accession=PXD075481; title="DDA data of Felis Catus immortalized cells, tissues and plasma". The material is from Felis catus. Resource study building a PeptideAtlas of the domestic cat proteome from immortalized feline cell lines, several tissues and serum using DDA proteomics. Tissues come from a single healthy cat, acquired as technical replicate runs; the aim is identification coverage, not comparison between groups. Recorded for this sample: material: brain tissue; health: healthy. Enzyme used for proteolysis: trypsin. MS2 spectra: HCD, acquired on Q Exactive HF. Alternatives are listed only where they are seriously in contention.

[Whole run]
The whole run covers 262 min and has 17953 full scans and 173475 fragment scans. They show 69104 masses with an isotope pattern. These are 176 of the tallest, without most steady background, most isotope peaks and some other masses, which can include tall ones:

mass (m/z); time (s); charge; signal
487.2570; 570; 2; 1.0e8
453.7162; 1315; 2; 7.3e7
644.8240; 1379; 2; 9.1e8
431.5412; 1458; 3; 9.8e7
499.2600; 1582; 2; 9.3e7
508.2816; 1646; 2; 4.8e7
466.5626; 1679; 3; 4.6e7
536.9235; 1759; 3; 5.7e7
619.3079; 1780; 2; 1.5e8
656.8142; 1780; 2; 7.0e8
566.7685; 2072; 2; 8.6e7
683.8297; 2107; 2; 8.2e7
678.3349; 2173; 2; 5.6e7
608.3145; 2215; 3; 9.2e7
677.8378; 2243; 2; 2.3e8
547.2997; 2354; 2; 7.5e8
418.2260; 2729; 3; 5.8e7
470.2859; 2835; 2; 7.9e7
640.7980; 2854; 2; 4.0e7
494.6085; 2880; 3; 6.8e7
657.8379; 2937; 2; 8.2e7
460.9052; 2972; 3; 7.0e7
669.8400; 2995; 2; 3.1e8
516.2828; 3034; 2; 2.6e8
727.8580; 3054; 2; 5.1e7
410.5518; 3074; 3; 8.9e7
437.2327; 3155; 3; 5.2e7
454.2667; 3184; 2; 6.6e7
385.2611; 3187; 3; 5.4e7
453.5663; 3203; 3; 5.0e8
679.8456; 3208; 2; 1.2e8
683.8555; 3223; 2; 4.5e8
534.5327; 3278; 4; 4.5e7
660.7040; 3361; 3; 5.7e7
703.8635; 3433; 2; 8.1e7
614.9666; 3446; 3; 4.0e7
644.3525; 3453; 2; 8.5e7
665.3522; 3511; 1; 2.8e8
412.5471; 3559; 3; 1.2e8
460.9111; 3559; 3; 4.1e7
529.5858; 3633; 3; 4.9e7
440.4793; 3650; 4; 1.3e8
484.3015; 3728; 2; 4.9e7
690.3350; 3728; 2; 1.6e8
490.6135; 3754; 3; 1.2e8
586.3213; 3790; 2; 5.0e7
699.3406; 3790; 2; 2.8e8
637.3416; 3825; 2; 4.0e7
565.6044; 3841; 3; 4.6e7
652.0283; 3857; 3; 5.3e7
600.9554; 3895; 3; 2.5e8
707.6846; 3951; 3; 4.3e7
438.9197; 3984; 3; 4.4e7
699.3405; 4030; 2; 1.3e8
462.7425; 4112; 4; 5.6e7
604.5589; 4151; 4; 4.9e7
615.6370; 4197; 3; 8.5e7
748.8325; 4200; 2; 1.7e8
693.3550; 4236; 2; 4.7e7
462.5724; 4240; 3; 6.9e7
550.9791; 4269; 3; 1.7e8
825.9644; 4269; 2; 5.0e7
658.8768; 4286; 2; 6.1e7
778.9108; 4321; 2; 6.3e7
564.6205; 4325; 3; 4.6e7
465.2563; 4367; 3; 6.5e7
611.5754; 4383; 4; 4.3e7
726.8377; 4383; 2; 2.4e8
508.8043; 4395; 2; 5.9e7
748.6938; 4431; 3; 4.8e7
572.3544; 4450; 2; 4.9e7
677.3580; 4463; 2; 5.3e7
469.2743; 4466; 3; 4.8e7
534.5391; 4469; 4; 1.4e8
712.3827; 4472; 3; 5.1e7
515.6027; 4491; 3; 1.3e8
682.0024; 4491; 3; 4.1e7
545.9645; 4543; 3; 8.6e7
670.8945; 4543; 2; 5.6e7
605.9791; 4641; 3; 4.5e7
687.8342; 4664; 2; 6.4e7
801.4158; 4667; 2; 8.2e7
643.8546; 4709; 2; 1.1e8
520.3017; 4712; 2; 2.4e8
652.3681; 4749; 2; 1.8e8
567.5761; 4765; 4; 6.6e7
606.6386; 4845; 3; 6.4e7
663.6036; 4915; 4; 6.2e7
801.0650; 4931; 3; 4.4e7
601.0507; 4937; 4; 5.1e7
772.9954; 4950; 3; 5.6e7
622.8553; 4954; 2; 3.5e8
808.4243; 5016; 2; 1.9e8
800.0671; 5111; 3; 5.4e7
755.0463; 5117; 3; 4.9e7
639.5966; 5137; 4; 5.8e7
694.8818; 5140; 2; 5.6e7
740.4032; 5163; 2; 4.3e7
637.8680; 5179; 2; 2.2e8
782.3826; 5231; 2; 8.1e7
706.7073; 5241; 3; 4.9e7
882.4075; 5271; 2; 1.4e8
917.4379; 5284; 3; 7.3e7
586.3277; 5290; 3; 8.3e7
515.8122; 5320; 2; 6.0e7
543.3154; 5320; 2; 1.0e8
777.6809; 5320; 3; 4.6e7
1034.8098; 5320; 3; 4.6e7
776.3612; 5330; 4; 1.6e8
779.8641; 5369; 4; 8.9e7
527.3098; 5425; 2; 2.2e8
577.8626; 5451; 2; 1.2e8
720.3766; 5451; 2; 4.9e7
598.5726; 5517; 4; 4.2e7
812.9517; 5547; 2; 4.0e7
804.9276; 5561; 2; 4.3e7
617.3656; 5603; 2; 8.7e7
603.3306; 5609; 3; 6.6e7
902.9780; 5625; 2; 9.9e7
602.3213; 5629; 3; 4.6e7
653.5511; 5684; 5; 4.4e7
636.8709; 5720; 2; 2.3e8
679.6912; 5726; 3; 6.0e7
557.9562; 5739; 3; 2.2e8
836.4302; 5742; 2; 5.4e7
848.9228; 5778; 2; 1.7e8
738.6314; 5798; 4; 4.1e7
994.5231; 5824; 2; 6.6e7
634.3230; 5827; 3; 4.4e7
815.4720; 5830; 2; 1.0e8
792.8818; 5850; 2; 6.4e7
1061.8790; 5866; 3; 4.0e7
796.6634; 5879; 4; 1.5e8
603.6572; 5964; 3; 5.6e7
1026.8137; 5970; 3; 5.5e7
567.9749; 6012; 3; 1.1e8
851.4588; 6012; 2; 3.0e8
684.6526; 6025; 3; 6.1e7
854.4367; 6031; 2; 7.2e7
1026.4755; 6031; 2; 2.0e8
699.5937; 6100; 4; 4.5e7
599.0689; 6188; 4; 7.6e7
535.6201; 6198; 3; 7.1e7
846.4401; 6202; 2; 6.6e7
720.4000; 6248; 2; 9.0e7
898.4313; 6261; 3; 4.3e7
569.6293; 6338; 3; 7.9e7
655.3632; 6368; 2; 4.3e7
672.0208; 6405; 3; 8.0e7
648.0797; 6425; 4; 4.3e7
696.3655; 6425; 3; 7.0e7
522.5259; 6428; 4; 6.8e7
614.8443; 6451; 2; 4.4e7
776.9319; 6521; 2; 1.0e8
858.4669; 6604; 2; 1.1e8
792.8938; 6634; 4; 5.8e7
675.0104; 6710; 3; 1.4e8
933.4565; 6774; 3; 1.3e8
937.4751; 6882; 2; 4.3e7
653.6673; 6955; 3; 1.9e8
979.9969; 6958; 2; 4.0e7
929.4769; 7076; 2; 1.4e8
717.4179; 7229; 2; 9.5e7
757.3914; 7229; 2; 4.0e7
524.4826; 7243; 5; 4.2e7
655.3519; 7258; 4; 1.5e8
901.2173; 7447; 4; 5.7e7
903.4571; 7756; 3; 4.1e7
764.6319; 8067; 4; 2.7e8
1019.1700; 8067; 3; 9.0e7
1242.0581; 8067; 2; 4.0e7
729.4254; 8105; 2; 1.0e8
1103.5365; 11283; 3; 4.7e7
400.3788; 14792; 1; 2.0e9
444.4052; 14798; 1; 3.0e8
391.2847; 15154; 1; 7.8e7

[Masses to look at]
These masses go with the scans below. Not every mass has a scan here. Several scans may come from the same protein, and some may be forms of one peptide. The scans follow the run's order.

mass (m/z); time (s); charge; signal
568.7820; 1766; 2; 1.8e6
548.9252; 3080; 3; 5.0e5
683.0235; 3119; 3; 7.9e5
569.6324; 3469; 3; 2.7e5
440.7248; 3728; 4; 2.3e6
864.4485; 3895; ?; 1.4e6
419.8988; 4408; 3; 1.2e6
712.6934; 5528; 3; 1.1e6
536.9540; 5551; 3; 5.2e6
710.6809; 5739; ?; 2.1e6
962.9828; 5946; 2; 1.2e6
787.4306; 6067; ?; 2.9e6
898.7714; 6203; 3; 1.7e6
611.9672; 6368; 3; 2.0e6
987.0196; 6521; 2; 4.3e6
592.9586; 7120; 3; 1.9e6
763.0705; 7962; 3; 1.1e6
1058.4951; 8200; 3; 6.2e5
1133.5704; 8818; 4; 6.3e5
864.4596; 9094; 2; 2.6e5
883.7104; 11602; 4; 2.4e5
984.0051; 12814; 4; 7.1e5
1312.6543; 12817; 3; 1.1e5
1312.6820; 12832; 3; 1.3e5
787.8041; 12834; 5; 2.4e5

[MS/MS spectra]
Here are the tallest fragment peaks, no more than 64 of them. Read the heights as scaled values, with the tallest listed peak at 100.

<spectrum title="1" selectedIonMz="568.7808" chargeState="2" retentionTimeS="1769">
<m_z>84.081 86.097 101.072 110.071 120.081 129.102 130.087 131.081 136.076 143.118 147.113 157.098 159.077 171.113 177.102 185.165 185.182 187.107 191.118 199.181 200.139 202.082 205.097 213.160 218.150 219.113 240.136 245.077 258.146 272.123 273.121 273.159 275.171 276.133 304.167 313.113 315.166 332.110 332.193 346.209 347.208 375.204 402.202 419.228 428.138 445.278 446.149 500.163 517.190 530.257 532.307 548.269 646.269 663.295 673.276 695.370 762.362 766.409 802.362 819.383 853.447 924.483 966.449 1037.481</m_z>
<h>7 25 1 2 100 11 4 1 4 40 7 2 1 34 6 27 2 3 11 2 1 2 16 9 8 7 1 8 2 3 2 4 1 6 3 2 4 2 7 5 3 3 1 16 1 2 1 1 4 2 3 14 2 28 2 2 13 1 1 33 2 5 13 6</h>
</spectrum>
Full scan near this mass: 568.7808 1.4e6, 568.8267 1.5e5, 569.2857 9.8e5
Fragment matches: none
Peptide matches: not identified
Part of the spectrum fits: LVASAYSVAQK, charge 2, m/z 568.82; its peaks: y1+ 147.113, b2+ 213.160, y2+ 275.171, y3+ 346.209, y4+ 445.278, y5+ 532.307, y6+ 695.370, y7+ 766.409, y8+ 853.447, y9+ 924.483

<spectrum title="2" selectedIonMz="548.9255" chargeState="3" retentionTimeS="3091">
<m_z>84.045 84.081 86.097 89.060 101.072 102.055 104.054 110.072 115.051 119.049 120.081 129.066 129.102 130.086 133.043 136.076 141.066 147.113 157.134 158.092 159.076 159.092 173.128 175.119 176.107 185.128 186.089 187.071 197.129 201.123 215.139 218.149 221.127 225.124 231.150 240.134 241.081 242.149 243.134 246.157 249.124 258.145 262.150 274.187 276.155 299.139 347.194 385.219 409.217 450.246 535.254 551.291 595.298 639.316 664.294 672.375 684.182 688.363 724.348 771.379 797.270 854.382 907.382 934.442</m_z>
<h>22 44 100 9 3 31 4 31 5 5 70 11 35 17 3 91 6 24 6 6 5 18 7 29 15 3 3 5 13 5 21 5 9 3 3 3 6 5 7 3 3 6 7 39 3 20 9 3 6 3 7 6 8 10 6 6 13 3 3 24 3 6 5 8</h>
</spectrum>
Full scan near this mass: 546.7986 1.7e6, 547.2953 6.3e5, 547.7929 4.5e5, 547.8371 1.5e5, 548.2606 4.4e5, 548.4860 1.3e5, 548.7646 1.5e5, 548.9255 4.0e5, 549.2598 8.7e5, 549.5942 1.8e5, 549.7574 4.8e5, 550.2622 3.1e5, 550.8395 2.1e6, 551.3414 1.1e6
Fragment matches: y1+ +K 147.113, y2+ +E 276.155, y3+ +A 347.194, y5+ +GM 535.254, y6+ +E 664.294, y9+ +GGE 907.382, b5+ 639.316, y1-H2O+ 129.102, y1-NH3+ 130.086, y2-H2O+ 258.145, imm(E-H2O) 84.045, imm(K-NH3) 84.081, imm(E) 102.055, imm(M) 104.054, imm(F) 120.081
Peptide matches: {"KTDFFVGGEEGMAEK": "secure, 99%"}
Source protein: Nuclear migration protein nudC (NUDC, A0ABI8A7A7)
Apparently also in the isolation window: YYGYTGAFR, charge 2, m/z 549.26; its peaks: y1+ 175.119, y4+ 450.246, y5+ 551.291, y7+ 771.379, y8+ 934.442

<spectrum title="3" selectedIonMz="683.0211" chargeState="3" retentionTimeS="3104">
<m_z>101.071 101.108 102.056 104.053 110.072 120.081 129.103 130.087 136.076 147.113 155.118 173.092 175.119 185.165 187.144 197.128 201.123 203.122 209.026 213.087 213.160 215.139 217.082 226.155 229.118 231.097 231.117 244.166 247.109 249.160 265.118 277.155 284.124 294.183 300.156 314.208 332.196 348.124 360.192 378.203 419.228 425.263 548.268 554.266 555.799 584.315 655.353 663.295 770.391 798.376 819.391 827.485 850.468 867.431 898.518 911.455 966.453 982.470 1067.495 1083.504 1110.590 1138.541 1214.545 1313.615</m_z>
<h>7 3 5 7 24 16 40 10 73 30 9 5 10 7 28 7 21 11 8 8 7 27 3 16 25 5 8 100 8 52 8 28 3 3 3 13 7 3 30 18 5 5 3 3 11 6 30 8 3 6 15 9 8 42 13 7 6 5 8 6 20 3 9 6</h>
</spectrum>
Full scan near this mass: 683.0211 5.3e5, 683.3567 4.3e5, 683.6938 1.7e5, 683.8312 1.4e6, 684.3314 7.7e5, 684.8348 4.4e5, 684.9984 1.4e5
Fragment matches: y1+ +K 147.113, y2+ +P 244.166, y8+ 898.518, y10+ +PD 1110.590, y10++ 555.799, b2+ +LY 277.155, b3+ +T 378.203, y1-H2O+ 129.103, y1-NH3+ 130.087, y2-H2O+ 226.155, b3-H2O+ 360.192, a2+ 249.160, internal LV-CO 185.165, internal TL-CO 187.144, internal TL-H2O 197.128, internal VM-CO 203.122, internal DP 213.087, internal LV 213.160, internal TL 215.139, internal TD 217.082, internal VM 231.117, internal YT-H2O 247.109, internal YT 265.118, internal PDA 284.124, internal TLV 314.208, internal MTD 348.124, internal PSRKD 584.315, imm(K) 101.108, imm(M) 104.053, imm(Y) 136.076
Peptide matches: {"LYTLVMTDPDAPSRKDPK": "probable, 90%"}
Source protein: Phosphatidylethanolamine-binding protein 1 (PEBP1, A0ABI7Z938)

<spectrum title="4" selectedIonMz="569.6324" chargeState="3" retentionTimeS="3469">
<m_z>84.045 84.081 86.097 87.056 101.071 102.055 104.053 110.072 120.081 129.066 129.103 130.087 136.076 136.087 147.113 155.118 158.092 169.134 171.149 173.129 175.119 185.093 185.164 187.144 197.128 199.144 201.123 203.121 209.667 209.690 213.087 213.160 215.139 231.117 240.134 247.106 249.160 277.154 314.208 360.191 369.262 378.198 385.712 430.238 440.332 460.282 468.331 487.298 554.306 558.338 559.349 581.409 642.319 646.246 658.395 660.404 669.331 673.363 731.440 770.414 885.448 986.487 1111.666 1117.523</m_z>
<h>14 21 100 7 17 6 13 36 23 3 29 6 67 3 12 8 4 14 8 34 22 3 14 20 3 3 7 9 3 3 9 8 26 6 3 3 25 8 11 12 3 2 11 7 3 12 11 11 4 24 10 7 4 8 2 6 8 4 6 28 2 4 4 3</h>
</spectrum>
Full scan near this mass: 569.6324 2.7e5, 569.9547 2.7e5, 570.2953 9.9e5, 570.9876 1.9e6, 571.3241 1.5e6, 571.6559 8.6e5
Relative to scan 3, this peptide measures about 340.17 Da lighter. The peaks in common include scan 3's b2+, b3+ and y1+. Moved by the same mass, divided by the ion's charge: scan 3's y8+ to 558.338 (y5+ here), y10+ to 770.414 (y7+ here), y10++ to 385.712 (y7++ here).
Fragment matches: y1+ +K 147.113, y4+ +PSR 487.298, y5+ +A 558.338, y6+ +D 673.363, y7+ +P 770.414, y7++ 385.712, y8+ +D 885.448, y9+ +T 986.487, y10+ +M 1117.523, b2+ +LY 277.154, b3+ +T 378.198, y1-H2O+ 129.103, y1-NH3+ 130.087, b3-H2O+ 360.191, a2+ 249.160, internal PS 185.093, internal LV-CO 185.164, internal TL-CO 187.144, internal TL-H2O 197.128, internal VM-CO 203.121, internal DP 213.087, internal LV 213.160, internal TL 215.139, internal VM 231.117, internal TLV 314.208, imm(K-NH3) 84.081, imm(L/I) 86.097, imm(M) 104.053, imm(Y) 136.076
Peptide matches: {"LYTLVMTDPDAPSRK": "secure, 99%"}
Source protein: Phosphatidylethanolamine-binding protein 1 (PEBP1, A0ABI7Z938)

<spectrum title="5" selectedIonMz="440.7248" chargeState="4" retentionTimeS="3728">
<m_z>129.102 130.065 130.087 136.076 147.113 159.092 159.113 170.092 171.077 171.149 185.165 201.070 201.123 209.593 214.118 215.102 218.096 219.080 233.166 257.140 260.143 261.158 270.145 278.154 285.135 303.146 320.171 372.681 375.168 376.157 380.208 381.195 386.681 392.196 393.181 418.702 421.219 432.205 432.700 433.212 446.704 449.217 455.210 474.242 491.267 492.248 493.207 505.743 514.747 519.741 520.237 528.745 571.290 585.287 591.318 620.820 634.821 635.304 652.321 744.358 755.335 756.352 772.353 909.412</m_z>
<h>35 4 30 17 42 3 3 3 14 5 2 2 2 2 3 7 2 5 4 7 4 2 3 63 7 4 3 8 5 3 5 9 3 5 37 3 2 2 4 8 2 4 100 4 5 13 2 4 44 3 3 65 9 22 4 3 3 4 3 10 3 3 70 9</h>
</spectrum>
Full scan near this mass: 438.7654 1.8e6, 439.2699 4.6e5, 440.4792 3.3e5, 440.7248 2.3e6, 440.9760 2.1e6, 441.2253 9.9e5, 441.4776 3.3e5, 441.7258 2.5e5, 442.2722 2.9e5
Fragment matches: y1+ +K 147.113, y2+ +M 278.154, y3+ +N(deam) 393.181, y4+ +V 492.248, y5+ +V 591.318, b2+ +YR 320.171, b3+ +E 449.217, b5+ +WH 772.353, b5++ 386.681, b6+ +H 909.412, b6++ 455.210, b7++ +F 528.745, b8++ +L 585.287, b9++ +V 634.821, y1-H2O+ 129.102, y1-NH3+ 130.087, y2-H2O+ 260.143, y3-H2O+ 375.168, y3-NH3+ 376.157, y4-H2O+ 474.242, b2-NH3+ 303.146, b7-H2O++ 519.741, a3+ 421.219, a5+ 744.358, internal VN(deam) 215.102, internal FL-CO 233.166, internal HF-CO 257.140, internal FL 261.158, internal HF 285.135, imm(Y) 136.076, imm(W) 159.092
Peptide matches: {"YREWHHFLVVN(deam)MK": "secure, 99%"}
Source protein: Phosphatidylethanolamine-binding protein 1 (PEBP1, A0ABI7Z938)

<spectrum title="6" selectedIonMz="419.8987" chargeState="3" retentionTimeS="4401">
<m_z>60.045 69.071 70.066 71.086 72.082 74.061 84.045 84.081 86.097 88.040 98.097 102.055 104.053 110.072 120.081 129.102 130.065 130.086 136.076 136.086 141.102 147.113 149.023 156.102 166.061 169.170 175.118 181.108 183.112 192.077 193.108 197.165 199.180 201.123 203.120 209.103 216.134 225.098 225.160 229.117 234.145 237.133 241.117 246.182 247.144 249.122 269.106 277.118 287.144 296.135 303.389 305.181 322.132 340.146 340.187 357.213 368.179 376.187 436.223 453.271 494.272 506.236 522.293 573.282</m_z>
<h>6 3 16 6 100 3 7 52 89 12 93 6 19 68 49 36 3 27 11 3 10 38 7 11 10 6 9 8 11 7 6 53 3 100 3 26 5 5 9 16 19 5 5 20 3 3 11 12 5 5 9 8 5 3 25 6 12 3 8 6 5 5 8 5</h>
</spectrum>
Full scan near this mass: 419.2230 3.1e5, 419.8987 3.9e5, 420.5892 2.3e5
Fragment matches: y1+ +K 147.113, y1++ 74.061, y2+ +V 246.182, y4+ +FE 522.293, b2+ +DI 229.117, y1-H2O+ 129.102, y1-NH3+ 130.086, y3-H2O+ 357.213, b5-H2O+ 506.236, a1+ 88.040, a2+ 201.123, internal AH-CO 181.108, internal AH 209.103, internal HS 225.098, internal VF 247.144, internal FE-CO 249.122, internal FE 277.118, internal AHS 296.135, internal VFE 376.187, imm(S) 60.045, imm(V) 72.082, imm(E-H2O) 84.045, imm(K-NH3) 84.081, imm(L/I) 86.097, imm(E) 102.055, imm(H) 110.072, imm(F) 120.081
Peptide matches: {"DIAHSIVFEVK": "probable, 90%"}
Source protein: Ubiquitin-like modifier-activating enzyme ATG7 (CPT2, A0ABI7XJM3)

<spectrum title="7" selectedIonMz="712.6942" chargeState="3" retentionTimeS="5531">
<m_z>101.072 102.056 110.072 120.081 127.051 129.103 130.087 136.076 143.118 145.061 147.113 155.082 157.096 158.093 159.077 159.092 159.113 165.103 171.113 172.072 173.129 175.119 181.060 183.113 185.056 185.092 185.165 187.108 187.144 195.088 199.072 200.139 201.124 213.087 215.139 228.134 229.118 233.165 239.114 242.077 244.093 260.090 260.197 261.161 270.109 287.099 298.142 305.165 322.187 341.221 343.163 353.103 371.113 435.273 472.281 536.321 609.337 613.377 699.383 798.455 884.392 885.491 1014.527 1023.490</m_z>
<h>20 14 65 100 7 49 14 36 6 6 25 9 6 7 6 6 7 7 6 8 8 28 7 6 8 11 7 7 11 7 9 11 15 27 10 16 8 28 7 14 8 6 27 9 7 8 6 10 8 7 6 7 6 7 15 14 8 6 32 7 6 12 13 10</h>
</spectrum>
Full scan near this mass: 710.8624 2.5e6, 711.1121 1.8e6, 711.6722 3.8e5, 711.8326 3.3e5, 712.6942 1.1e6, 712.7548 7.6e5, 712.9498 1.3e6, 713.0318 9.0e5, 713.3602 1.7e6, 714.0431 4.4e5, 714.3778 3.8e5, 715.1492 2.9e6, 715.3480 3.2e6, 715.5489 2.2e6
Fragment matches: y1+ +R 175.119, y2+ +F 322.187, y3+ +I 435.273, y4+ +T 536.321, y5+ +Y 699.383, y6+ +V 798.455, y7+ +S 885.491, y8+ +E 1014.527, b3+ +GGL 228.134, b4+ +D 343.163, b11+ 1023.490, y1-NH3+ 158.093, y2-NH3+ 305.165, a3+ 200.139, internal GV-CO 129.103, internal GL-CO 143.118, internal GV 157.096, internal TG 159.077, internal SV-CO 159.113, internal GL 171.113, internal VT-CO 173.129, internal VT-H2O 183.113, internal SV 187.108, internal TI-CO 187.144, internal HG 195.088, internal VT 201.124, internal TI 215.139, internal LD 229.118, internal IF-CO 233.165, internal TH 239.114, internal IF 261.161, imm(Q) 101.072, imm(E) 102.056, imm(H) 110.072, imm(F) 120.081, imm(Y) 136.076
Peptide matches: {"GGLDVTHGQTGVESVYTIFR": "secure, 99%"}
Source protein: Rap-GAP domain-containing protein (RAP1GAP2, A0ABI7ZZE4)

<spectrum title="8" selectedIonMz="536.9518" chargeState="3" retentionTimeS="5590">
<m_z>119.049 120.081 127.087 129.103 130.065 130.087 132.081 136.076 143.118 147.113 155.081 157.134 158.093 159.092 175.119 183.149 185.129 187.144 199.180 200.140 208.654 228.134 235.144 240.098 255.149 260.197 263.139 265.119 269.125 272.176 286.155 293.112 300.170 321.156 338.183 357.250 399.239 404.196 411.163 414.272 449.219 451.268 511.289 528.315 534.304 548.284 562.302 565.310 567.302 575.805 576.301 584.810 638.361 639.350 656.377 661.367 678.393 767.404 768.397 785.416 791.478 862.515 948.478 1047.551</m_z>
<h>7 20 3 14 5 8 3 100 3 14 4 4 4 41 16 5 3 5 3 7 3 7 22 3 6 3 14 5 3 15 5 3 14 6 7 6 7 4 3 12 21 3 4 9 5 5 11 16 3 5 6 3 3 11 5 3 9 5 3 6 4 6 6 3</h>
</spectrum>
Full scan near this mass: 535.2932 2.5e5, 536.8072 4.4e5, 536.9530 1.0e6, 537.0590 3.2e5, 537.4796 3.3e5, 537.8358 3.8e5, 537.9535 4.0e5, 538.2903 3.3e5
Fragment matches: y1+ +K 147.113, y2+ +L 260.197, y3+ +P 357.250, y4+ +G 414.272, y5+ +N 528.315, y6+ +Q 656.377, y7+ +E 785.416, y8+ +Y 948.478, y9+ +V 1047.551, b2+ +YV 263.139, b3+ +W 449.219, b4+ +L 562.302, b5+ +V 661.367, y1-H2O+ 129.103, y1-NH3+ 130.087, y5-NH3+ 511.289, y6-NH3+ 639.350, y7-H2O+ 767.404, y7-NH3+ 768.397, a2+ 235.144, internal GP-CO 127.087, internal GP 155.081, internal YE-CO 265.119, internal NGP 269.125, internal WL-CO 272.176, internal VW 286.155, internal YE 293.112, internal WL 300.170, internal VWL 399.239, imm(Y) 136.076, imm(W) 159.092
Peptide matches: {"YVWLVYEQNGPLK": "secure, 99%"}
Source protein: Phosphatidylethanolamine-binding protein 1 (PEBP1, A0ABI7Z938)

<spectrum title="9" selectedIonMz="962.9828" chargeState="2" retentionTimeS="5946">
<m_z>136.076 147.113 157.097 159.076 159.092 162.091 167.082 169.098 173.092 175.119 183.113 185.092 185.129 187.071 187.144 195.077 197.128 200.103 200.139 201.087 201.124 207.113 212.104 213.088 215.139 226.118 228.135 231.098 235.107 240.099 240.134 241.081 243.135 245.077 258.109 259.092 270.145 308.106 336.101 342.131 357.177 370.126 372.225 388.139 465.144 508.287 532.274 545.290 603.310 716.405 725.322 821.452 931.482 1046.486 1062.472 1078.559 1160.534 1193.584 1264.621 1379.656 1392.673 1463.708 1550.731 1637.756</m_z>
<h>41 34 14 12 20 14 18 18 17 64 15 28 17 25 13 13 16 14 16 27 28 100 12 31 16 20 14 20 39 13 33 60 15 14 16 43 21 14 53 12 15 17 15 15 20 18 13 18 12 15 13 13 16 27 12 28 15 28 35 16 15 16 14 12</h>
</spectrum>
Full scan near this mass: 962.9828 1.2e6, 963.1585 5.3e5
Fragment matches: y1+ +R 175.119, y4+ +ELD 532.274, y5+ +A 603.310, y6+ +L 716.405, y8+ +SQ 931.482, y9+ +F 1078.559, y10+ +D 1193.584, y11+ +A 1264.621, y12+ +Q 1392.673, y13+ +A 1463.708, y14+ +S 1550.731, y15+ +S 1637.756, b3-H2O+ 270.145, b4-H2O+ 357.177
Peptide matches: {"SSLSSAQADFSQLAELDR": "secure, 98%"}
Source protein: Spectrin alpha, non-erythrocytic 1 (SPTAN1, A0ABI8AFI9)

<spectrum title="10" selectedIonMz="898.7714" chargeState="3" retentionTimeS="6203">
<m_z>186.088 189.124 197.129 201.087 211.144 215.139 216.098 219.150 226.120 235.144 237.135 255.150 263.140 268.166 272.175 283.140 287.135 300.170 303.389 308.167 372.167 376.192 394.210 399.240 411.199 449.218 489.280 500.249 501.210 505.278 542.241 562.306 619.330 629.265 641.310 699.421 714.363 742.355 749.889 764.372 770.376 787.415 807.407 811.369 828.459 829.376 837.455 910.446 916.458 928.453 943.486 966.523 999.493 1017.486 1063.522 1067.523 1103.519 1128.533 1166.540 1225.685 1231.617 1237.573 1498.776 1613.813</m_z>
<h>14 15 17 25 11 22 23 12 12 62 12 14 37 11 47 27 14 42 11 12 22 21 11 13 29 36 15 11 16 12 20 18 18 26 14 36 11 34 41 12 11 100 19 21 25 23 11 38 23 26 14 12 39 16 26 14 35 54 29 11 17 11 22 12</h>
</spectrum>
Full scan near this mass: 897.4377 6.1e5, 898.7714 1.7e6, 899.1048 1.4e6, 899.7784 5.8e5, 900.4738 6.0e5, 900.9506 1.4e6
Relative to scan 8, the neutral mass is about 1085.46 Da heavier. Recurring here: that scan's b2+, b3+ and b4+.
Fragment matches: y3+ +SNR 376.192, y4+ +L 489.280, y6+ +PI 699.421, y7+ +E 828.459, y8+ +D 943.486, y9+ +C(cam) 1103.519, y10+ +K 1231.617, y13+ +GPL 1498.776, y13++ 749.889, y14+ +N(deam) 1613.813, y14++ 807.407, y17++ +YEQ 1017.486, b2+ +YV 263.140, b3+ +W 449.218, b4+ +L 562.306, b8-H2O+ 1063.522, b13-H2O++ 787.415, a2+ 235.144, internal GPL 268.166, internal VWL 399.240
Peptide matches: {"YVWLVYEQN(deam)GPLKC(cam)DEPILSNR": "secure, 99%"}
Source protein: Phosphatidylethanolamine-binding protein 1 (PEBP1, A0ABI7Z938)

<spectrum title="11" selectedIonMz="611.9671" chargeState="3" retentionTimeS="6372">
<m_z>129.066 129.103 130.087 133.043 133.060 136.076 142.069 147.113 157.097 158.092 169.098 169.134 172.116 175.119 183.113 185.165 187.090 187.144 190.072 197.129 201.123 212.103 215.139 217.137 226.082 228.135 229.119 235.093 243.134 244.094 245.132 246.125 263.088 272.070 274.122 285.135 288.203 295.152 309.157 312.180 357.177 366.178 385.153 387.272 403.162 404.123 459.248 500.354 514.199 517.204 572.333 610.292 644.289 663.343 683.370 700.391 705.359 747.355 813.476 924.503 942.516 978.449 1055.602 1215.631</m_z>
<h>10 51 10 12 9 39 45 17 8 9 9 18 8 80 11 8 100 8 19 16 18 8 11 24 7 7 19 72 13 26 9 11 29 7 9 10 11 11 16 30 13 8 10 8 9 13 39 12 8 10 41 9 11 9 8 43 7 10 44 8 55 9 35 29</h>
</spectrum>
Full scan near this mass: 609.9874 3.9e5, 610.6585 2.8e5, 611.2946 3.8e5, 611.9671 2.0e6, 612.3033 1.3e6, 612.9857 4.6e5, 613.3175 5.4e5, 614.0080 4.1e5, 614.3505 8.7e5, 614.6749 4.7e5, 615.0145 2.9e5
Fragment matches: y1+ +R 175.119, y2+ +H 312.180, y3+ +F 459.248, y4+ +L 572.333, y5+ +Q 700.391, y6+ +L 813.476, y7+ +E 942.516, y8+ +L 1055.602, y9+ +C(cam) 1215.631, b2+ +MM 263.088, y1-NH3+ 158.092, y2-NH3+ 295.152, y5-NH3+ 683.370, y7-H2O+ 924.503, y10-H2O++ 663.343, a2+ 235.093, internal LD-CO 201.123, internal LE-CO 215.139, internal ML-CO 217.137, internal LD 229.119, internal LE 243.134, internal DQ 244.094, internal ML 245.132, internal C(cam)L 274.122, internal FH 285.135, internal LDQ 357.177, internal DQC(cam) 404.123, imm(C(cam)) 133.043
Peptide matches: {"MMLDQC(cam)LELQLFHR": "secure, 99%"}
Source protein: Spectrin alpha, non-erythrocytic 1 (SPTAN1, A0ABI8AFI9)

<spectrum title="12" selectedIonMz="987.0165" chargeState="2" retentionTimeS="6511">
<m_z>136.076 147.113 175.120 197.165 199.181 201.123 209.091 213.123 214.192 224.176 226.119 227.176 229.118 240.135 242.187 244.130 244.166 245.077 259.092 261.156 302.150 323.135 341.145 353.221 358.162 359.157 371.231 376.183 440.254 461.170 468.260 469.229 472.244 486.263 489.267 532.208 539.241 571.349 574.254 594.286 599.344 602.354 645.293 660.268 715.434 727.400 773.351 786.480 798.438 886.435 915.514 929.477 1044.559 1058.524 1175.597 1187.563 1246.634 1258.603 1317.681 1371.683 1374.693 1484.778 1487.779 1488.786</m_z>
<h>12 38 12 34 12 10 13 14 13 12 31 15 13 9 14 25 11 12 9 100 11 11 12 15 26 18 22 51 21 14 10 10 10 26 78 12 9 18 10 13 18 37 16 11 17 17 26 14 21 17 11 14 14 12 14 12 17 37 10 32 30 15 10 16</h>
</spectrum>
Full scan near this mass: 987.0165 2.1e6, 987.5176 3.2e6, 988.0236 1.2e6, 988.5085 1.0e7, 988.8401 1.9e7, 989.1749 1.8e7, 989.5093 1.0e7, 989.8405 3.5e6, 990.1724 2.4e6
Fragment matches: y1+ +K 147.113, y2+ +N 261.156, y3+ +D 376.183, y4+ +L 489.267, y5+ +I 602.354, y6+ +L 715.434, y7+ +A 786.480, y8+ +E 915.514, y9+ +E 1044.559, y10+ +M 1175.597, y11+ +A 1246.634, y12+ +A 1317.681, y13+ +G 1374.693, y14+ +L 1487.779, b2+ +KI 242.187, b3+ +E 371.231, b4+ +D 486.263, b5+ +L 599.344, b7+ +GA 727.400, b8+ +A 798.438, b9+ +M 929.477, b10+ +E 1058.524, b11+ +E 1187.563, b11++ 594.286, b12+ +A 1258.603, b13+ +L 1371.683, b14+ +I 1484.778, y2-NH3+ 244.130, y3-NH3+ 359.157, y4-NH3+ 472.244, b2-H2O+ 224.176, b3-H2O+ 353.221, b4-NH3+ 469.229, a2+ 214.192, a5+ 571.349, internal LI-CO 199.181, internal DL-CO 201.123, internal LI 227.176, internal DL 229.118, internal ED 245.077, internal EE 259.092, internal IED 358.162, internal AMEE 461.170, y14+ 13C 1488.786
Peptide matches: {"KIEDLGAAMEEALILDNK": "secure, 99%"}
Source protein: Spectrin alpha, non-erythrocytic 1 (SPTAN1, A0ABI8AFI9)

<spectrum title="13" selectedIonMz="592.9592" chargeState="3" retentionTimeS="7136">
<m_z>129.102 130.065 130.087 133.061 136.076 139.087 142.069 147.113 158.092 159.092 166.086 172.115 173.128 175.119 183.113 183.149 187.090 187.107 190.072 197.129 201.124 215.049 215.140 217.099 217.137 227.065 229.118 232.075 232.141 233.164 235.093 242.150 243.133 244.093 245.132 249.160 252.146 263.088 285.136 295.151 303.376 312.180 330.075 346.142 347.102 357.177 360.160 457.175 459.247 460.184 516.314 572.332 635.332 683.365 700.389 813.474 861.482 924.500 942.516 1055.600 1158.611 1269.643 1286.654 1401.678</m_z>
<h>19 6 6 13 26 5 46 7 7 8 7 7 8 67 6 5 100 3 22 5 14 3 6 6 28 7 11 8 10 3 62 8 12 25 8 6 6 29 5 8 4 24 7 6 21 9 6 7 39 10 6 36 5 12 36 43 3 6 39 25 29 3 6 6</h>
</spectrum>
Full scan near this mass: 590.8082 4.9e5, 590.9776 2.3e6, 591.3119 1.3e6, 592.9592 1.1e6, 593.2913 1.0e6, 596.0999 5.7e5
Relative to scan 11, this peptide measures about 57.02 Da lighter. Recurring here: scan 11's y1+, y2+, y3+, y4+, y5+, y6+, y7+ and y8+. Moved by the same mass: that scan's y9+ to 1158.611.
Fragment matches: y1+ +R 175.119, y2+ +H 312.180, y3+ +F 459.247, y4+ +L 572.332, y5+ +Q 700.389, y6+ +L 813.474, y7+ +E 942.516, y8+ +L 1055.600, y9+ +C 1158.611, b2+ +MM 263.088, y1-NH3+ 158.092, y2-NH3+ 295.151, y5-NH3+ 683.365, y7-H2O+ 924.500, y10-NH3+ 1269.643, a2+ 235.093, internal LD-CO 201.124, internal LE-CO 215.140, internal CL 217.099, internal ML-CO 217.137, internal LD 229.118, internal QC 232.075, internal LQ 242.150, internal LE 243.133, internal DQ 244.093, internal ML 245.132, internal FH 285.136, internal CLE 346.142, internal DQC 347.102, internal LDQ 357.177, internal MLD 360.160, internal LDQC 460.184
Peptide matches: {"MMLDQCLELQLFHR": "secure, 99%"}
Source protein: Spectrin alpha, non-erythrocytic 1 (SPTAN1, A0ABI8AFI9)

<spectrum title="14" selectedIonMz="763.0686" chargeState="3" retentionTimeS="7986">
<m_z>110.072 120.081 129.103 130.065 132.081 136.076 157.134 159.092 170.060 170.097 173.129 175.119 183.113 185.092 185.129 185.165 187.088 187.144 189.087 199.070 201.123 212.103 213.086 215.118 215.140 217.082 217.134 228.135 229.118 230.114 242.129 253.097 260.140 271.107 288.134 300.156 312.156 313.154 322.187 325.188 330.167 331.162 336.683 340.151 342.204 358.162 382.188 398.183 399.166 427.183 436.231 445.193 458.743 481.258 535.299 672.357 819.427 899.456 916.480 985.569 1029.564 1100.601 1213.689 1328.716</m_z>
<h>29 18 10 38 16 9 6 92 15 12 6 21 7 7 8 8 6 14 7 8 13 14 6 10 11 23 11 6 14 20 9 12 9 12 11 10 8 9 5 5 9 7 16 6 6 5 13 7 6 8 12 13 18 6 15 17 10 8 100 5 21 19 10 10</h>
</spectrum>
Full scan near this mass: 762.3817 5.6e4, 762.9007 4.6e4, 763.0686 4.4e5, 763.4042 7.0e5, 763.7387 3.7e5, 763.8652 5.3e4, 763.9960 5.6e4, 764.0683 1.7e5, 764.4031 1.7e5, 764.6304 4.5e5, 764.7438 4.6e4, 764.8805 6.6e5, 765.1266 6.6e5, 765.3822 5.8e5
Fragment matches: y1+ +R 175.119, y2+ +F 322.187, y3+ +N 436.231, y4+ +V 535.299, y5+ +H 672.357, y5++ 336.683, y6+ +F 819.427, y7+ +P 916.480, y7++ 458.743, y8+ +L 1029.564, y9+ +A 1100.601, y10+ +L 1213.689, y11+ +D 1328.716, b2+ +WT 288.134, y7-NH3+ 899.456, b3-H2O+ 398.183, b3-NH3+ 399.166, a2+ 260.140, internal LA-CO 157.134, internal LS-CO 173.129, internal LS-H2O 183.113, internal LA 185.129, internal TL-CO 187.144, internal SE-CO 189.087, internal SE-H2O 199.070, internal LS 201.123, internal TQ-H2O 212.103, internal TL 215.140, internal SE 217.082, internal LD 229.118, internal TQ 230.114, internal DLA 300.156, internal LSE-H2O 312.156, internal LSE 330.167, internal TQT 331.162, internal ELD-H2O 340.151, internal LDL 342.204, internal ELD 358.162, internal PFH 382.188, internal SELD 445.193, internal PFHV 481.258, imm(H) 110.072, imm(F) 120.081, imm(W) 159.092
Peptide matches: {"WTQTLSELDLALPFHVNFR": "secure, 99%"}
Source protein: Nuclear migration protein nudC (NUDC, A0ABI8A7A7)

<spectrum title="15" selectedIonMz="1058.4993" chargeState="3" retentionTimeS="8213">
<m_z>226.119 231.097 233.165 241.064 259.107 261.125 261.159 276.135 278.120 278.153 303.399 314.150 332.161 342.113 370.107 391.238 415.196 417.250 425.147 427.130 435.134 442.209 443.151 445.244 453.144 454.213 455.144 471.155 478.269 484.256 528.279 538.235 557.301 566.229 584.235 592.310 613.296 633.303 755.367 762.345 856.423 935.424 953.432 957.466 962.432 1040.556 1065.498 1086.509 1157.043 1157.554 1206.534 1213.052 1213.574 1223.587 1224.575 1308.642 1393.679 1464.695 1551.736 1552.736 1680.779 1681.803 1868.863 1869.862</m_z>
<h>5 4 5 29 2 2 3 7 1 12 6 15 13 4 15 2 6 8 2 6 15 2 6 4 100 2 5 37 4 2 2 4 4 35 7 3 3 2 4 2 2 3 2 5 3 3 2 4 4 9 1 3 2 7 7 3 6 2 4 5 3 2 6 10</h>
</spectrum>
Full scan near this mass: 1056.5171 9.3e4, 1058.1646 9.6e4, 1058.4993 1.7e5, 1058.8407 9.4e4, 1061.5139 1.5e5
Fragment matches: y6+ 755.367, y7+ +T 856.423, y8+ +T 957.466, y9+ +E 1086.509, y10+ +H 1223.587, y12+ +GI 1393.679, y2-H2O+ 276.135, y10-NH3+ 1206.534
Peptide matches: {"C(cam)PESIFQPSFLGIESSGIHETTFNSIM(ox)K with an M+1 precursor": "uncertain, 40%", "C(cam)PESIFQ(deam)PSFLGIESSGIHETTFNSIM(ox)K": "outside chance, 15%", "C(cam)PESIFQP(ox)SFLGIESSGIHETTFNSIMK with an M+1 precursor": "outside chance, 5%"}
Source protein: a variant or close relative of Actin, cytoplasmic 1 (ACTB, A0ABI7WIJ4), if the peptide is right

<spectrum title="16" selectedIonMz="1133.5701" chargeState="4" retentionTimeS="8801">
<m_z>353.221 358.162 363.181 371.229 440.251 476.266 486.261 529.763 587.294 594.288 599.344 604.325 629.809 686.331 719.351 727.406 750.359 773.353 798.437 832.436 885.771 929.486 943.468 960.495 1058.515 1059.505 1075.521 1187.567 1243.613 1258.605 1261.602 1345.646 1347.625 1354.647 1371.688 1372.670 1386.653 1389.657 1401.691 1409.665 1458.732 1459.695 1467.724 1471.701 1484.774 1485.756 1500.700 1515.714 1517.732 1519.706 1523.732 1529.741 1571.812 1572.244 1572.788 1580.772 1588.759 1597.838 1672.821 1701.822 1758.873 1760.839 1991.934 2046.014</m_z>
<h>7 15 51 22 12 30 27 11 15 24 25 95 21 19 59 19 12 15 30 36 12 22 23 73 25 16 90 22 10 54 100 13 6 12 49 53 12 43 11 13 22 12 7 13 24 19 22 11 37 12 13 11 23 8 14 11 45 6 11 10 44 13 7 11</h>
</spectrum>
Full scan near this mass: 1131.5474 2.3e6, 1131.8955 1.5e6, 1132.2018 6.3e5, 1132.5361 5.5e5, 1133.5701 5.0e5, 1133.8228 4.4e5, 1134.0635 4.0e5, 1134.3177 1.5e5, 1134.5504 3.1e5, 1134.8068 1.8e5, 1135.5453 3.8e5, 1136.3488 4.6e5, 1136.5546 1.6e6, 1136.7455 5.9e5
Fragment matches: y3+ +GMR 363.181, y4+ +L 476.266, y5+ +Q 604.325, y6+ +D 719.351, y7+ +L 832.436, y8+ +Q 960.495, y9+ +D 1075.521, y10+ +W 1261.602, y11+ +Q 1389.657, y12+ +Q 1517.732, y13+ +A 1588.759, y14+ +L 1701.822, y15+ +G 1758.873, y18+ +STV 2046.014, y24++ 1409.665, y26++ +LD 1523.732, b3+ +KIE 371.229, b4+ +D 486.261, b5+ +L 599.344, b7+ +GA 727.406, b8+ +A 798.437, b9+ +M 929.486, b10+ +E 1058.515, b10++ 529.763, b11+ +E 1187.567, b11++ 594.288, b12+ +A 1258.605, b12++ 629.809, b13+ +L 1371.688, b14+ +I 1484.774, b15+ +L 1597.838, y5-NH3+ 587.294, y8-NH3+ 943.468, y10-H2O+ 1243.613, y12-NH3+ 1500.700, y12-H2O++ 750.359, b3-H2O+ 353.221, b13-NH3+ 1354.647, b14-NH3+ 1467.724, internal IED 358.162
Peptide matches: {"KIEDLGAAMEEALILDNKYTEHSTVGLAQQWDQLDQLGMR with an M+1 precursor": "outside chance, 30%", "KIEDLGAAMEEALILDN(deam)KYTEHSTVGLAQQWDQLDQLGMR": "outside chance, 30%"}
The extra dalton could be deamidation or an isotope peak.
Source protein: Spectrin alpha, non-erythrocytic 1 (SPTAN1, A0ABI8AFI9), if the peptide is right

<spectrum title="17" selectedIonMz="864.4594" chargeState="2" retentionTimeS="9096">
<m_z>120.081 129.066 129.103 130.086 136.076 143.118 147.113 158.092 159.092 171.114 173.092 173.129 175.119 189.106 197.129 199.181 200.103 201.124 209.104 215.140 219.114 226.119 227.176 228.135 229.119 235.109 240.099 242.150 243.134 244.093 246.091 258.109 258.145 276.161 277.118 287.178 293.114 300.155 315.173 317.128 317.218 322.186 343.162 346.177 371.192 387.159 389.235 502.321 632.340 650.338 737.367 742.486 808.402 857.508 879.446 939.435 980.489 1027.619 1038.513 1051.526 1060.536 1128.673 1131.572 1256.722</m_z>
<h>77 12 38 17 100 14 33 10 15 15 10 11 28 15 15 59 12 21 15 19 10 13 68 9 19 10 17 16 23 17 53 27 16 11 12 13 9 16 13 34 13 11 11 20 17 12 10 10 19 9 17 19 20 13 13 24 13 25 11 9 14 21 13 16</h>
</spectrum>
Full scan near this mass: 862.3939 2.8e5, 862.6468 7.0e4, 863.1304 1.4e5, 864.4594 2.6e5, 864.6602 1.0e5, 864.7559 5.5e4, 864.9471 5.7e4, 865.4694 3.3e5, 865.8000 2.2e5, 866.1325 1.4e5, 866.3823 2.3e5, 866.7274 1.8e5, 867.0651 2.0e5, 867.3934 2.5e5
Fragment matches: y1+ +K 147.113, y3+ +AV 317.218, y5+ +WE 632.340, y9+ 1060.536, y10+ +A 1131.572, b2+ +LL 227.176, y1-H2O+ 129.103, y1-NH3+ 130.086, a2+ 199.181, imm(W) 159.092
Peptide matches: {"LLLEQAADEIWEAVK": "probable, 90%"}
Source protein: Ubiquitin-like modifier-activating enzyme ATG7 (CPT2, A0ABI7XJM3)

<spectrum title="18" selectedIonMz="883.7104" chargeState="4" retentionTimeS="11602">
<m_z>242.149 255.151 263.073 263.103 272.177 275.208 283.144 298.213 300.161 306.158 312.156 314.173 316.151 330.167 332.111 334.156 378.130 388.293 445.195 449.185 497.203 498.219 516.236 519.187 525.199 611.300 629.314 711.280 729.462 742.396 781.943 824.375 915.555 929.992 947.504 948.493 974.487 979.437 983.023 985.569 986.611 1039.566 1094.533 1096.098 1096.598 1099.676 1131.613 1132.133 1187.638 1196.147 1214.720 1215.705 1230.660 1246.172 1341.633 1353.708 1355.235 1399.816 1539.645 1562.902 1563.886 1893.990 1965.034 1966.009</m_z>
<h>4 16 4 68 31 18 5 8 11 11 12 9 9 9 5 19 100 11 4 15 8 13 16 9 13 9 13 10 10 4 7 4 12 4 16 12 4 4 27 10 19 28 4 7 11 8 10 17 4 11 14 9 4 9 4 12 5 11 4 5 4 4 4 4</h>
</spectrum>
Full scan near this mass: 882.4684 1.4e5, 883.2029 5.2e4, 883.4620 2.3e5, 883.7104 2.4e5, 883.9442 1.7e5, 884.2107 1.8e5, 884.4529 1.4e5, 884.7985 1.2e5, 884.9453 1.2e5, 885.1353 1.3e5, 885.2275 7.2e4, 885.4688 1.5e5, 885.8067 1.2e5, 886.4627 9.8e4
Fragment matches: y2+ +KK 275.208, y3+ +L 388.293, y6+ +NNL 729.462, y8+ +SV 915.555, y9+ +A 986.611, y10+ +L 1099.676, y11+ +D 1214.720, y13+ +GK 1399.816, y14+ +Y 1562.902, y14++ 781.943, y17+ +SED 1893.990, y17++ 947.504, y18+ +A 1965.034, y18++ 983.023, y19++ +L 1039.566, y20++ +L 1096.098, y21++ +A 1131.613, y22++ +E 1196.147, y25++ +SEV 1353.708, b2+ +DF 263.103, b3+ +D 378.130, b4+ +F 525.199, b5+ +W 711.280, b6+ +L 824.375, y18-NH3++ 974.487, y22-NH3++ 1187.638, a4+ 497.203, internal ALL 298.213, internal FW-CO 306.158, internal LSE-H2O 312.156, internal EAL 314.173, internal SEV 316.151, internal LSE 330.167, internal SED 332.111, internal FW 334.156, internal SEVE 445.195, internal DFW 449.185, y20++ 13C 1096.598
Peptide matches: {"DFDFWLSEVEALLASEDYGKDLASVNNLLKK with an M+2 precursor": "secure, 99%"}
Source protein: Spectrin alpha, non-erythrocytic 1 (SPTAN1, A0ABI8AFI9)

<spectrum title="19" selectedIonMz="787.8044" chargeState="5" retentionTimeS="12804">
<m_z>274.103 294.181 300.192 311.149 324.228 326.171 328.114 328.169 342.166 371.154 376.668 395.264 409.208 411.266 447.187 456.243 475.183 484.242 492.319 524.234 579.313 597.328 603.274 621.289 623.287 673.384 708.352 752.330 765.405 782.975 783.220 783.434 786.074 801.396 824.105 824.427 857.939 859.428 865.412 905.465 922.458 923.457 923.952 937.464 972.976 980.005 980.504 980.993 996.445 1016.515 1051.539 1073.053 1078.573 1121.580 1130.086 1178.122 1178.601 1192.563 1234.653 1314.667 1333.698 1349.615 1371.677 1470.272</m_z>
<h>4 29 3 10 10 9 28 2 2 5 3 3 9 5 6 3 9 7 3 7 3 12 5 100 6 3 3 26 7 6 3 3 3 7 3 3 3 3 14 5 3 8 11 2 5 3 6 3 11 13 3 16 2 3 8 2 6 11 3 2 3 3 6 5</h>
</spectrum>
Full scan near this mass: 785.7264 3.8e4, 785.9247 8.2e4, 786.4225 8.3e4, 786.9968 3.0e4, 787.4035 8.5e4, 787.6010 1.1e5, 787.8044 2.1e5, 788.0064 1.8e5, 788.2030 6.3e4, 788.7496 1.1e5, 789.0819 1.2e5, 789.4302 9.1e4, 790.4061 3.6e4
Fragment matches: y2+ +FK 294.181, y3+ +D 409.208, y4+ +D 524.234, y5+ +P 621.289, y5++ 311.149, y6+ +M 752.330, y6++ 376.668, y7+ +L 865.412, y8+ +M 996.445, y10+ +PV 1192.563, b3+ +ASD 274.103, b4+ +P 371.154, b5+ +L 484.242, b6+ +L 597.328, b8+ +SV 783.434, b24++ 1314.667, y5-H2O+ 603.274, y12-H2O++ 708.352, b6-H2O+ 579.313, b8-H2O+ 765.405, a5+ 456.243, internal LSV 300.192, internal PLL 324.228, internal DPL 326.171, internal PDD 328.114, internal PVM 328.169, internal PDDF 475.183
Peptide matches: {"ASDPLLSVLMWGVNHSINELSHVQIPVMLMPDDFK with an M+2 precursor": "favoured, 80%"}
Source protein: Phosphatidylinositol 5-phosphate 4-kinase type-2 alpha (PIP4K2A, A0ABI7Y9Z0), if the peptide is right

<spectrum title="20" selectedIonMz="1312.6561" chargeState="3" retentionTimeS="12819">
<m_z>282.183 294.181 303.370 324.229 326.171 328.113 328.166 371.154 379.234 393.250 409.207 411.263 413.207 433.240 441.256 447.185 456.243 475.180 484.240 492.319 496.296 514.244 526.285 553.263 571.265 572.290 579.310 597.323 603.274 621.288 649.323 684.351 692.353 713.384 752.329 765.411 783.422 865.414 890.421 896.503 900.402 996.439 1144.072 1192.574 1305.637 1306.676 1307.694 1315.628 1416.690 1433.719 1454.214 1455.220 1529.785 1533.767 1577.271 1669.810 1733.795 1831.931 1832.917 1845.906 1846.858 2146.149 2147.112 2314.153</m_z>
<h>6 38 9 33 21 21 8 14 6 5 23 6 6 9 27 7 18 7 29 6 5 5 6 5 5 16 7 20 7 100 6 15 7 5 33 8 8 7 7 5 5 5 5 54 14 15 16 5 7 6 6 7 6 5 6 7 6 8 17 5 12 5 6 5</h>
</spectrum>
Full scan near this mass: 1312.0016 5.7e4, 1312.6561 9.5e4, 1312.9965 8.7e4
Fragment matches: y2+ +FK 294.181, y3+ +D 409.207, y5+ +PD 621.288, y6+ +M 752.329, y7+ +L 865.414, y8+ +M 996.439, y10+ +PV 1192.574, y11+ +I 1305.637, y12+ +Q 1433.719, y20+ 2314.153, y25++ 1454.214, b4+ 371.154, b5+ +L 484.240, b6+ +L 597.323, b7+ +S 684.351, b8+ +V 783.422, b9+ +L 896.503, y5-H2O+ 603.274, y12-NH3+ 1416.690, b6-H2O+ 579.310, b8-H2O+ 765.411, a5+ 456.243, internal PLL 324.229, internal DPL 326.171, internal PDD 328.113, internal PVM 328.166, internal PLLS 411.263, internal PDDF 475.180, internal PVMLM 572.290
Peptide matches: {"ASDPLLSVLMWGVNHSIN(deam)ELSHVQIPVMLMPDDFK with an M+2 precursor": "uncertain, 55%", "ASDPLLSVLMWGVN(deam)HSINELSHVQIPVMLMPDDFK with an M+2 precursor": "outside chance, 15%", "ASDPLLSVLMWGVNHSINELSHVQ(deam)IPVMLMPDDFK with an M+2 precursor": "outside chance, 15%"}
Source protein: Phosphatidylinositol 5-phosphate 4-kinase type-2 alpha (PIP4K2A, A0ABI7Y9Z0)

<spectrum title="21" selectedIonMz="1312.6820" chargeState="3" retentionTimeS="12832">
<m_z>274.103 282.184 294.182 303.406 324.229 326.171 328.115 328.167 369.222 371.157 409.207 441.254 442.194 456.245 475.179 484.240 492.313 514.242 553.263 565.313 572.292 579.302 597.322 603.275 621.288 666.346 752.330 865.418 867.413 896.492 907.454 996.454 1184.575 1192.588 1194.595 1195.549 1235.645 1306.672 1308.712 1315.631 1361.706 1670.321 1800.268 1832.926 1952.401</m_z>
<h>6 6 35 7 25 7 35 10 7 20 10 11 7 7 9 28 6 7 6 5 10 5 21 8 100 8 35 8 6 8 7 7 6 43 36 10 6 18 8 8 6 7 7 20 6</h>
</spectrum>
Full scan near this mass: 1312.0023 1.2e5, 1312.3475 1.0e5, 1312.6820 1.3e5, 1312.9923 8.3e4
Fragment matches: y2+ +FK 294.182, y3+ +D 409.207, y5+ +PD 621.288, y6+ +M 752.330, y7+ +L 865.418, y8+ +M 996.454, y10+ +PV 1192.588, b3+ +ASD 274.103, b4+ +P 371.157, b5+ +L 484.240, b6+ +L 597.322, y5-H2O+ 603.275, b7-H2O+ 666.346, a5+ 456.245, internal PLL 324.229, internal DPL 326.171, internal PDD 328.115, internal PVM 328.167, internal IPVM 441.254, internal PDDF 475.179, internal PVMLM 572.292
Peptide matches: {"ASDPLLSVLMWGVNHSINELSHVQIPVMLMPDDFK with an M+3 precursor": "favoured, 70%", "ASDPLLSVLMWGVNHSIN(deam)ELSHVQIPVMLMPDDFK with an M+2 precursor": "outside chance, 10%", "ASDPLLSVLMWGVN(deam)HSINELSHVQIPVMLMPDDFK with an M+2 precursor": "outside chance, 10%"}
The extra dalton could be deamidation or an isotope peak.
Source protein: Phosphatidylinositol 5-phosphate 4-kinase type-2 alpha (PIP4K2A, A0ABI7Y9Z0)

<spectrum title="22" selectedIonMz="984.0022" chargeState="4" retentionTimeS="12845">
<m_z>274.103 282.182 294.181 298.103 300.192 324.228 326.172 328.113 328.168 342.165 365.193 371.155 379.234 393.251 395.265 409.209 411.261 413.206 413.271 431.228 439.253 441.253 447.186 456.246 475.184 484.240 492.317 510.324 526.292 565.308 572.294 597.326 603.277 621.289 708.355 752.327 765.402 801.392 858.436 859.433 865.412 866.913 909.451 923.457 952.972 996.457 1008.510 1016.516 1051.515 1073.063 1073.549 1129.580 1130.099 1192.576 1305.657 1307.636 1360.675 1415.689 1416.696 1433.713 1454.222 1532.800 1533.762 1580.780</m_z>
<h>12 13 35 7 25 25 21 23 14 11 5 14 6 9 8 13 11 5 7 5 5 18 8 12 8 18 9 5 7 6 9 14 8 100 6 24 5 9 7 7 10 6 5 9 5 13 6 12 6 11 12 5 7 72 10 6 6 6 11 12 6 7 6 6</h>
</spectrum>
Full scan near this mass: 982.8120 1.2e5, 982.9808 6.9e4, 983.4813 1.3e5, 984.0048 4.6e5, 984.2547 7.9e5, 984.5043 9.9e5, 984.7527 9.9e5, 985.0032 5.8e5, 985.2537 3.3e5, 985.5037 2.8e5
Fragment matches: y2+ +FK 294.181, y3+ +D 409.209, y5+ +PD 621.289, y6+ +M 752.327, y7+ +L 865.412, y8+ +M 996.457, y10+ +PV 1192.576, y11+ +I 1305.657, y12+ +Q 1433.713, y13+ +V 1532.800, y24++ 1360.675, b3+ +ASD 274.103, b4+ +P 371.155, b5+ +L 484.240, b6+ +L 597.326, y5-H2O+ 603.277, y12-NH3+ 1416.696, y12-H2O++ 708.355, a5+ 456.246, internal LSV-H2O 282.182, internal LSV 300.192, internal PLL 324.228, internal DPL 326.172, internal PDD 328.113, internal PVM 328.168, internal HVQ 365.193, internal PLLS 411.261, internal SDPL 413.206, internal DPLL 439.253, internal IPVM 441.253, internal PDDF 475.184, internal PVMLM 572.294
Peptide matches: {"ASDPLLSVLMWGVNHSINELSHVQIPVMLMPDDFK": "probable, 90%"}
Source protein: Phosphatidylinositol 5-phosphate 4-kinase type-2 alpha (PIP4K2A, A0ABI7Y9Z0)

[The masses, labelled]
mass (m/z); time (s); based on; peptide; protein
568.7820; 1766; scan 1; unlabelled; -
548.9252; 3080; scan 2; KTDFFVGGEEGMAEK; NUDC
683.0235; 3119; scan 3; LYTLVMTDPDAPSRKDPK; PEBP1
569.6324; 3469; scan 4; LYTLVMTDPDAPSRK; PEBP1
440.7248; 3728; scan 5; YREWHHFLVVN(deam)MK; PEBP1
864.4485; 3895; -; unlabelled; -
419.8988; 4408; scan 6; DIAHSIVFEVK; CPT2
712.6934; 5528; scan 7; GGLDVTHGQTGVESVYTIFR; RAP1GAP2
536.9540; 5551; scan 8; YVWLVYEQNGPLK; PEBP1
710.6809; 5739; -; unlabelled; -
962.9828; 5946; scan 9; SSLSSAQADFSQLAELDR; SPTAN1
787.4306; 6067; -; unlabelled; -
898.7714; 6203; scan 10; YVWLVYEQN(deam)GPLKC(cam)DEPILSNR; PEBP1
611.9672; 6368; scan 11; MMLDQC(cam)LELQLFHR; SPTAN1
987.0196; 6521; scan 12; KIEDLGAAMEEALILDNK; SPTAN1
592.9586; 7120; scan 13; MMLDQCLELQLFHR; SPTAN1
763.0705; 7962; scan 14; WTQTLSELDLALPFHVNFR; NUDC
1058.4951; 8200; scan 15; C(cam)PESIFQPSFLGIESSGIHETTFNSIM(ox)K with an M+1 precursor (only a guess); a variant or close relative of ACTB, if the peptide is right
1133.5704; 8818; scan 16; KIEDLGAAMEEALILDNKYTEHSTVGLAQQWDQLDQLGMR with an M+1 precursor (only a guess); SPTAN1, if the peptide is right
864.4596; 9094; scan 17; LLLEQAADEIWEAVK; CPT2
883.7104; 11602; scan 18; DFDFWLSEVEALLASEDYGKDLASVNNLLKK with an M+2 precursor; SPTAN1
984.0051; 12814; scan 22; ASDPLLSVLMWGVNHSINELSHVQIPVMLMPDDFK; PIP4K2A
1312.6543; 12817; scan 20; ASDPLLSVLMWGVNHSIN(deam)ELSHVQIPVMLMPDDFK with an M+2 precursor (uncertain); PIP4K2A
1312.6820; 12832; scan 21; ASDPLLSVLMWGVNHSINELSHVQIPVMLMPDDFK with an M+3 precursor (uncertain); PIP4K2A
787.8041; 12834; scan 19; ASDPLLSVLMWGVNHSINELSHVQIPVMLMPDDFK with an M+2 precursor (uncertain); PIP4K2A, if the peptide is right

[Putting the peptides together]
- Scans 2 and 14: 2 peptides of Nuclear migration protein nudC (NUDC, A0ABI8A7A7). These scans cover residues 39-53 and 175-193 of its 332 residues.
- Scans 3, 4, 5, 8 and 10: 5 peptides of Phosphatidylethanolamine-binding protein 1 (PEBP1, A0ABI7Z938). These scans cover residues 106-136 and 163-184 of its 230 residues.
- Scans 6 and 17: 2 peptides of Ubiquitin-like modifier-activating enzyme ATG7 (CPT2, A0ABI7XJM3). These scans cover residues 209-223 and 384-394 of its 809 residues.
- Scans 9, 11, 12, 13 and 18: 4 peptides of Spectrin alpha, non-erythrocytic 1 (SPTAN1, A0ABI8AFI9). These scans cover residues 1439-1452, 1674-1704, 2143-2160 and 2290-2307 of its 2498 residues. Scan 16 may belong here too.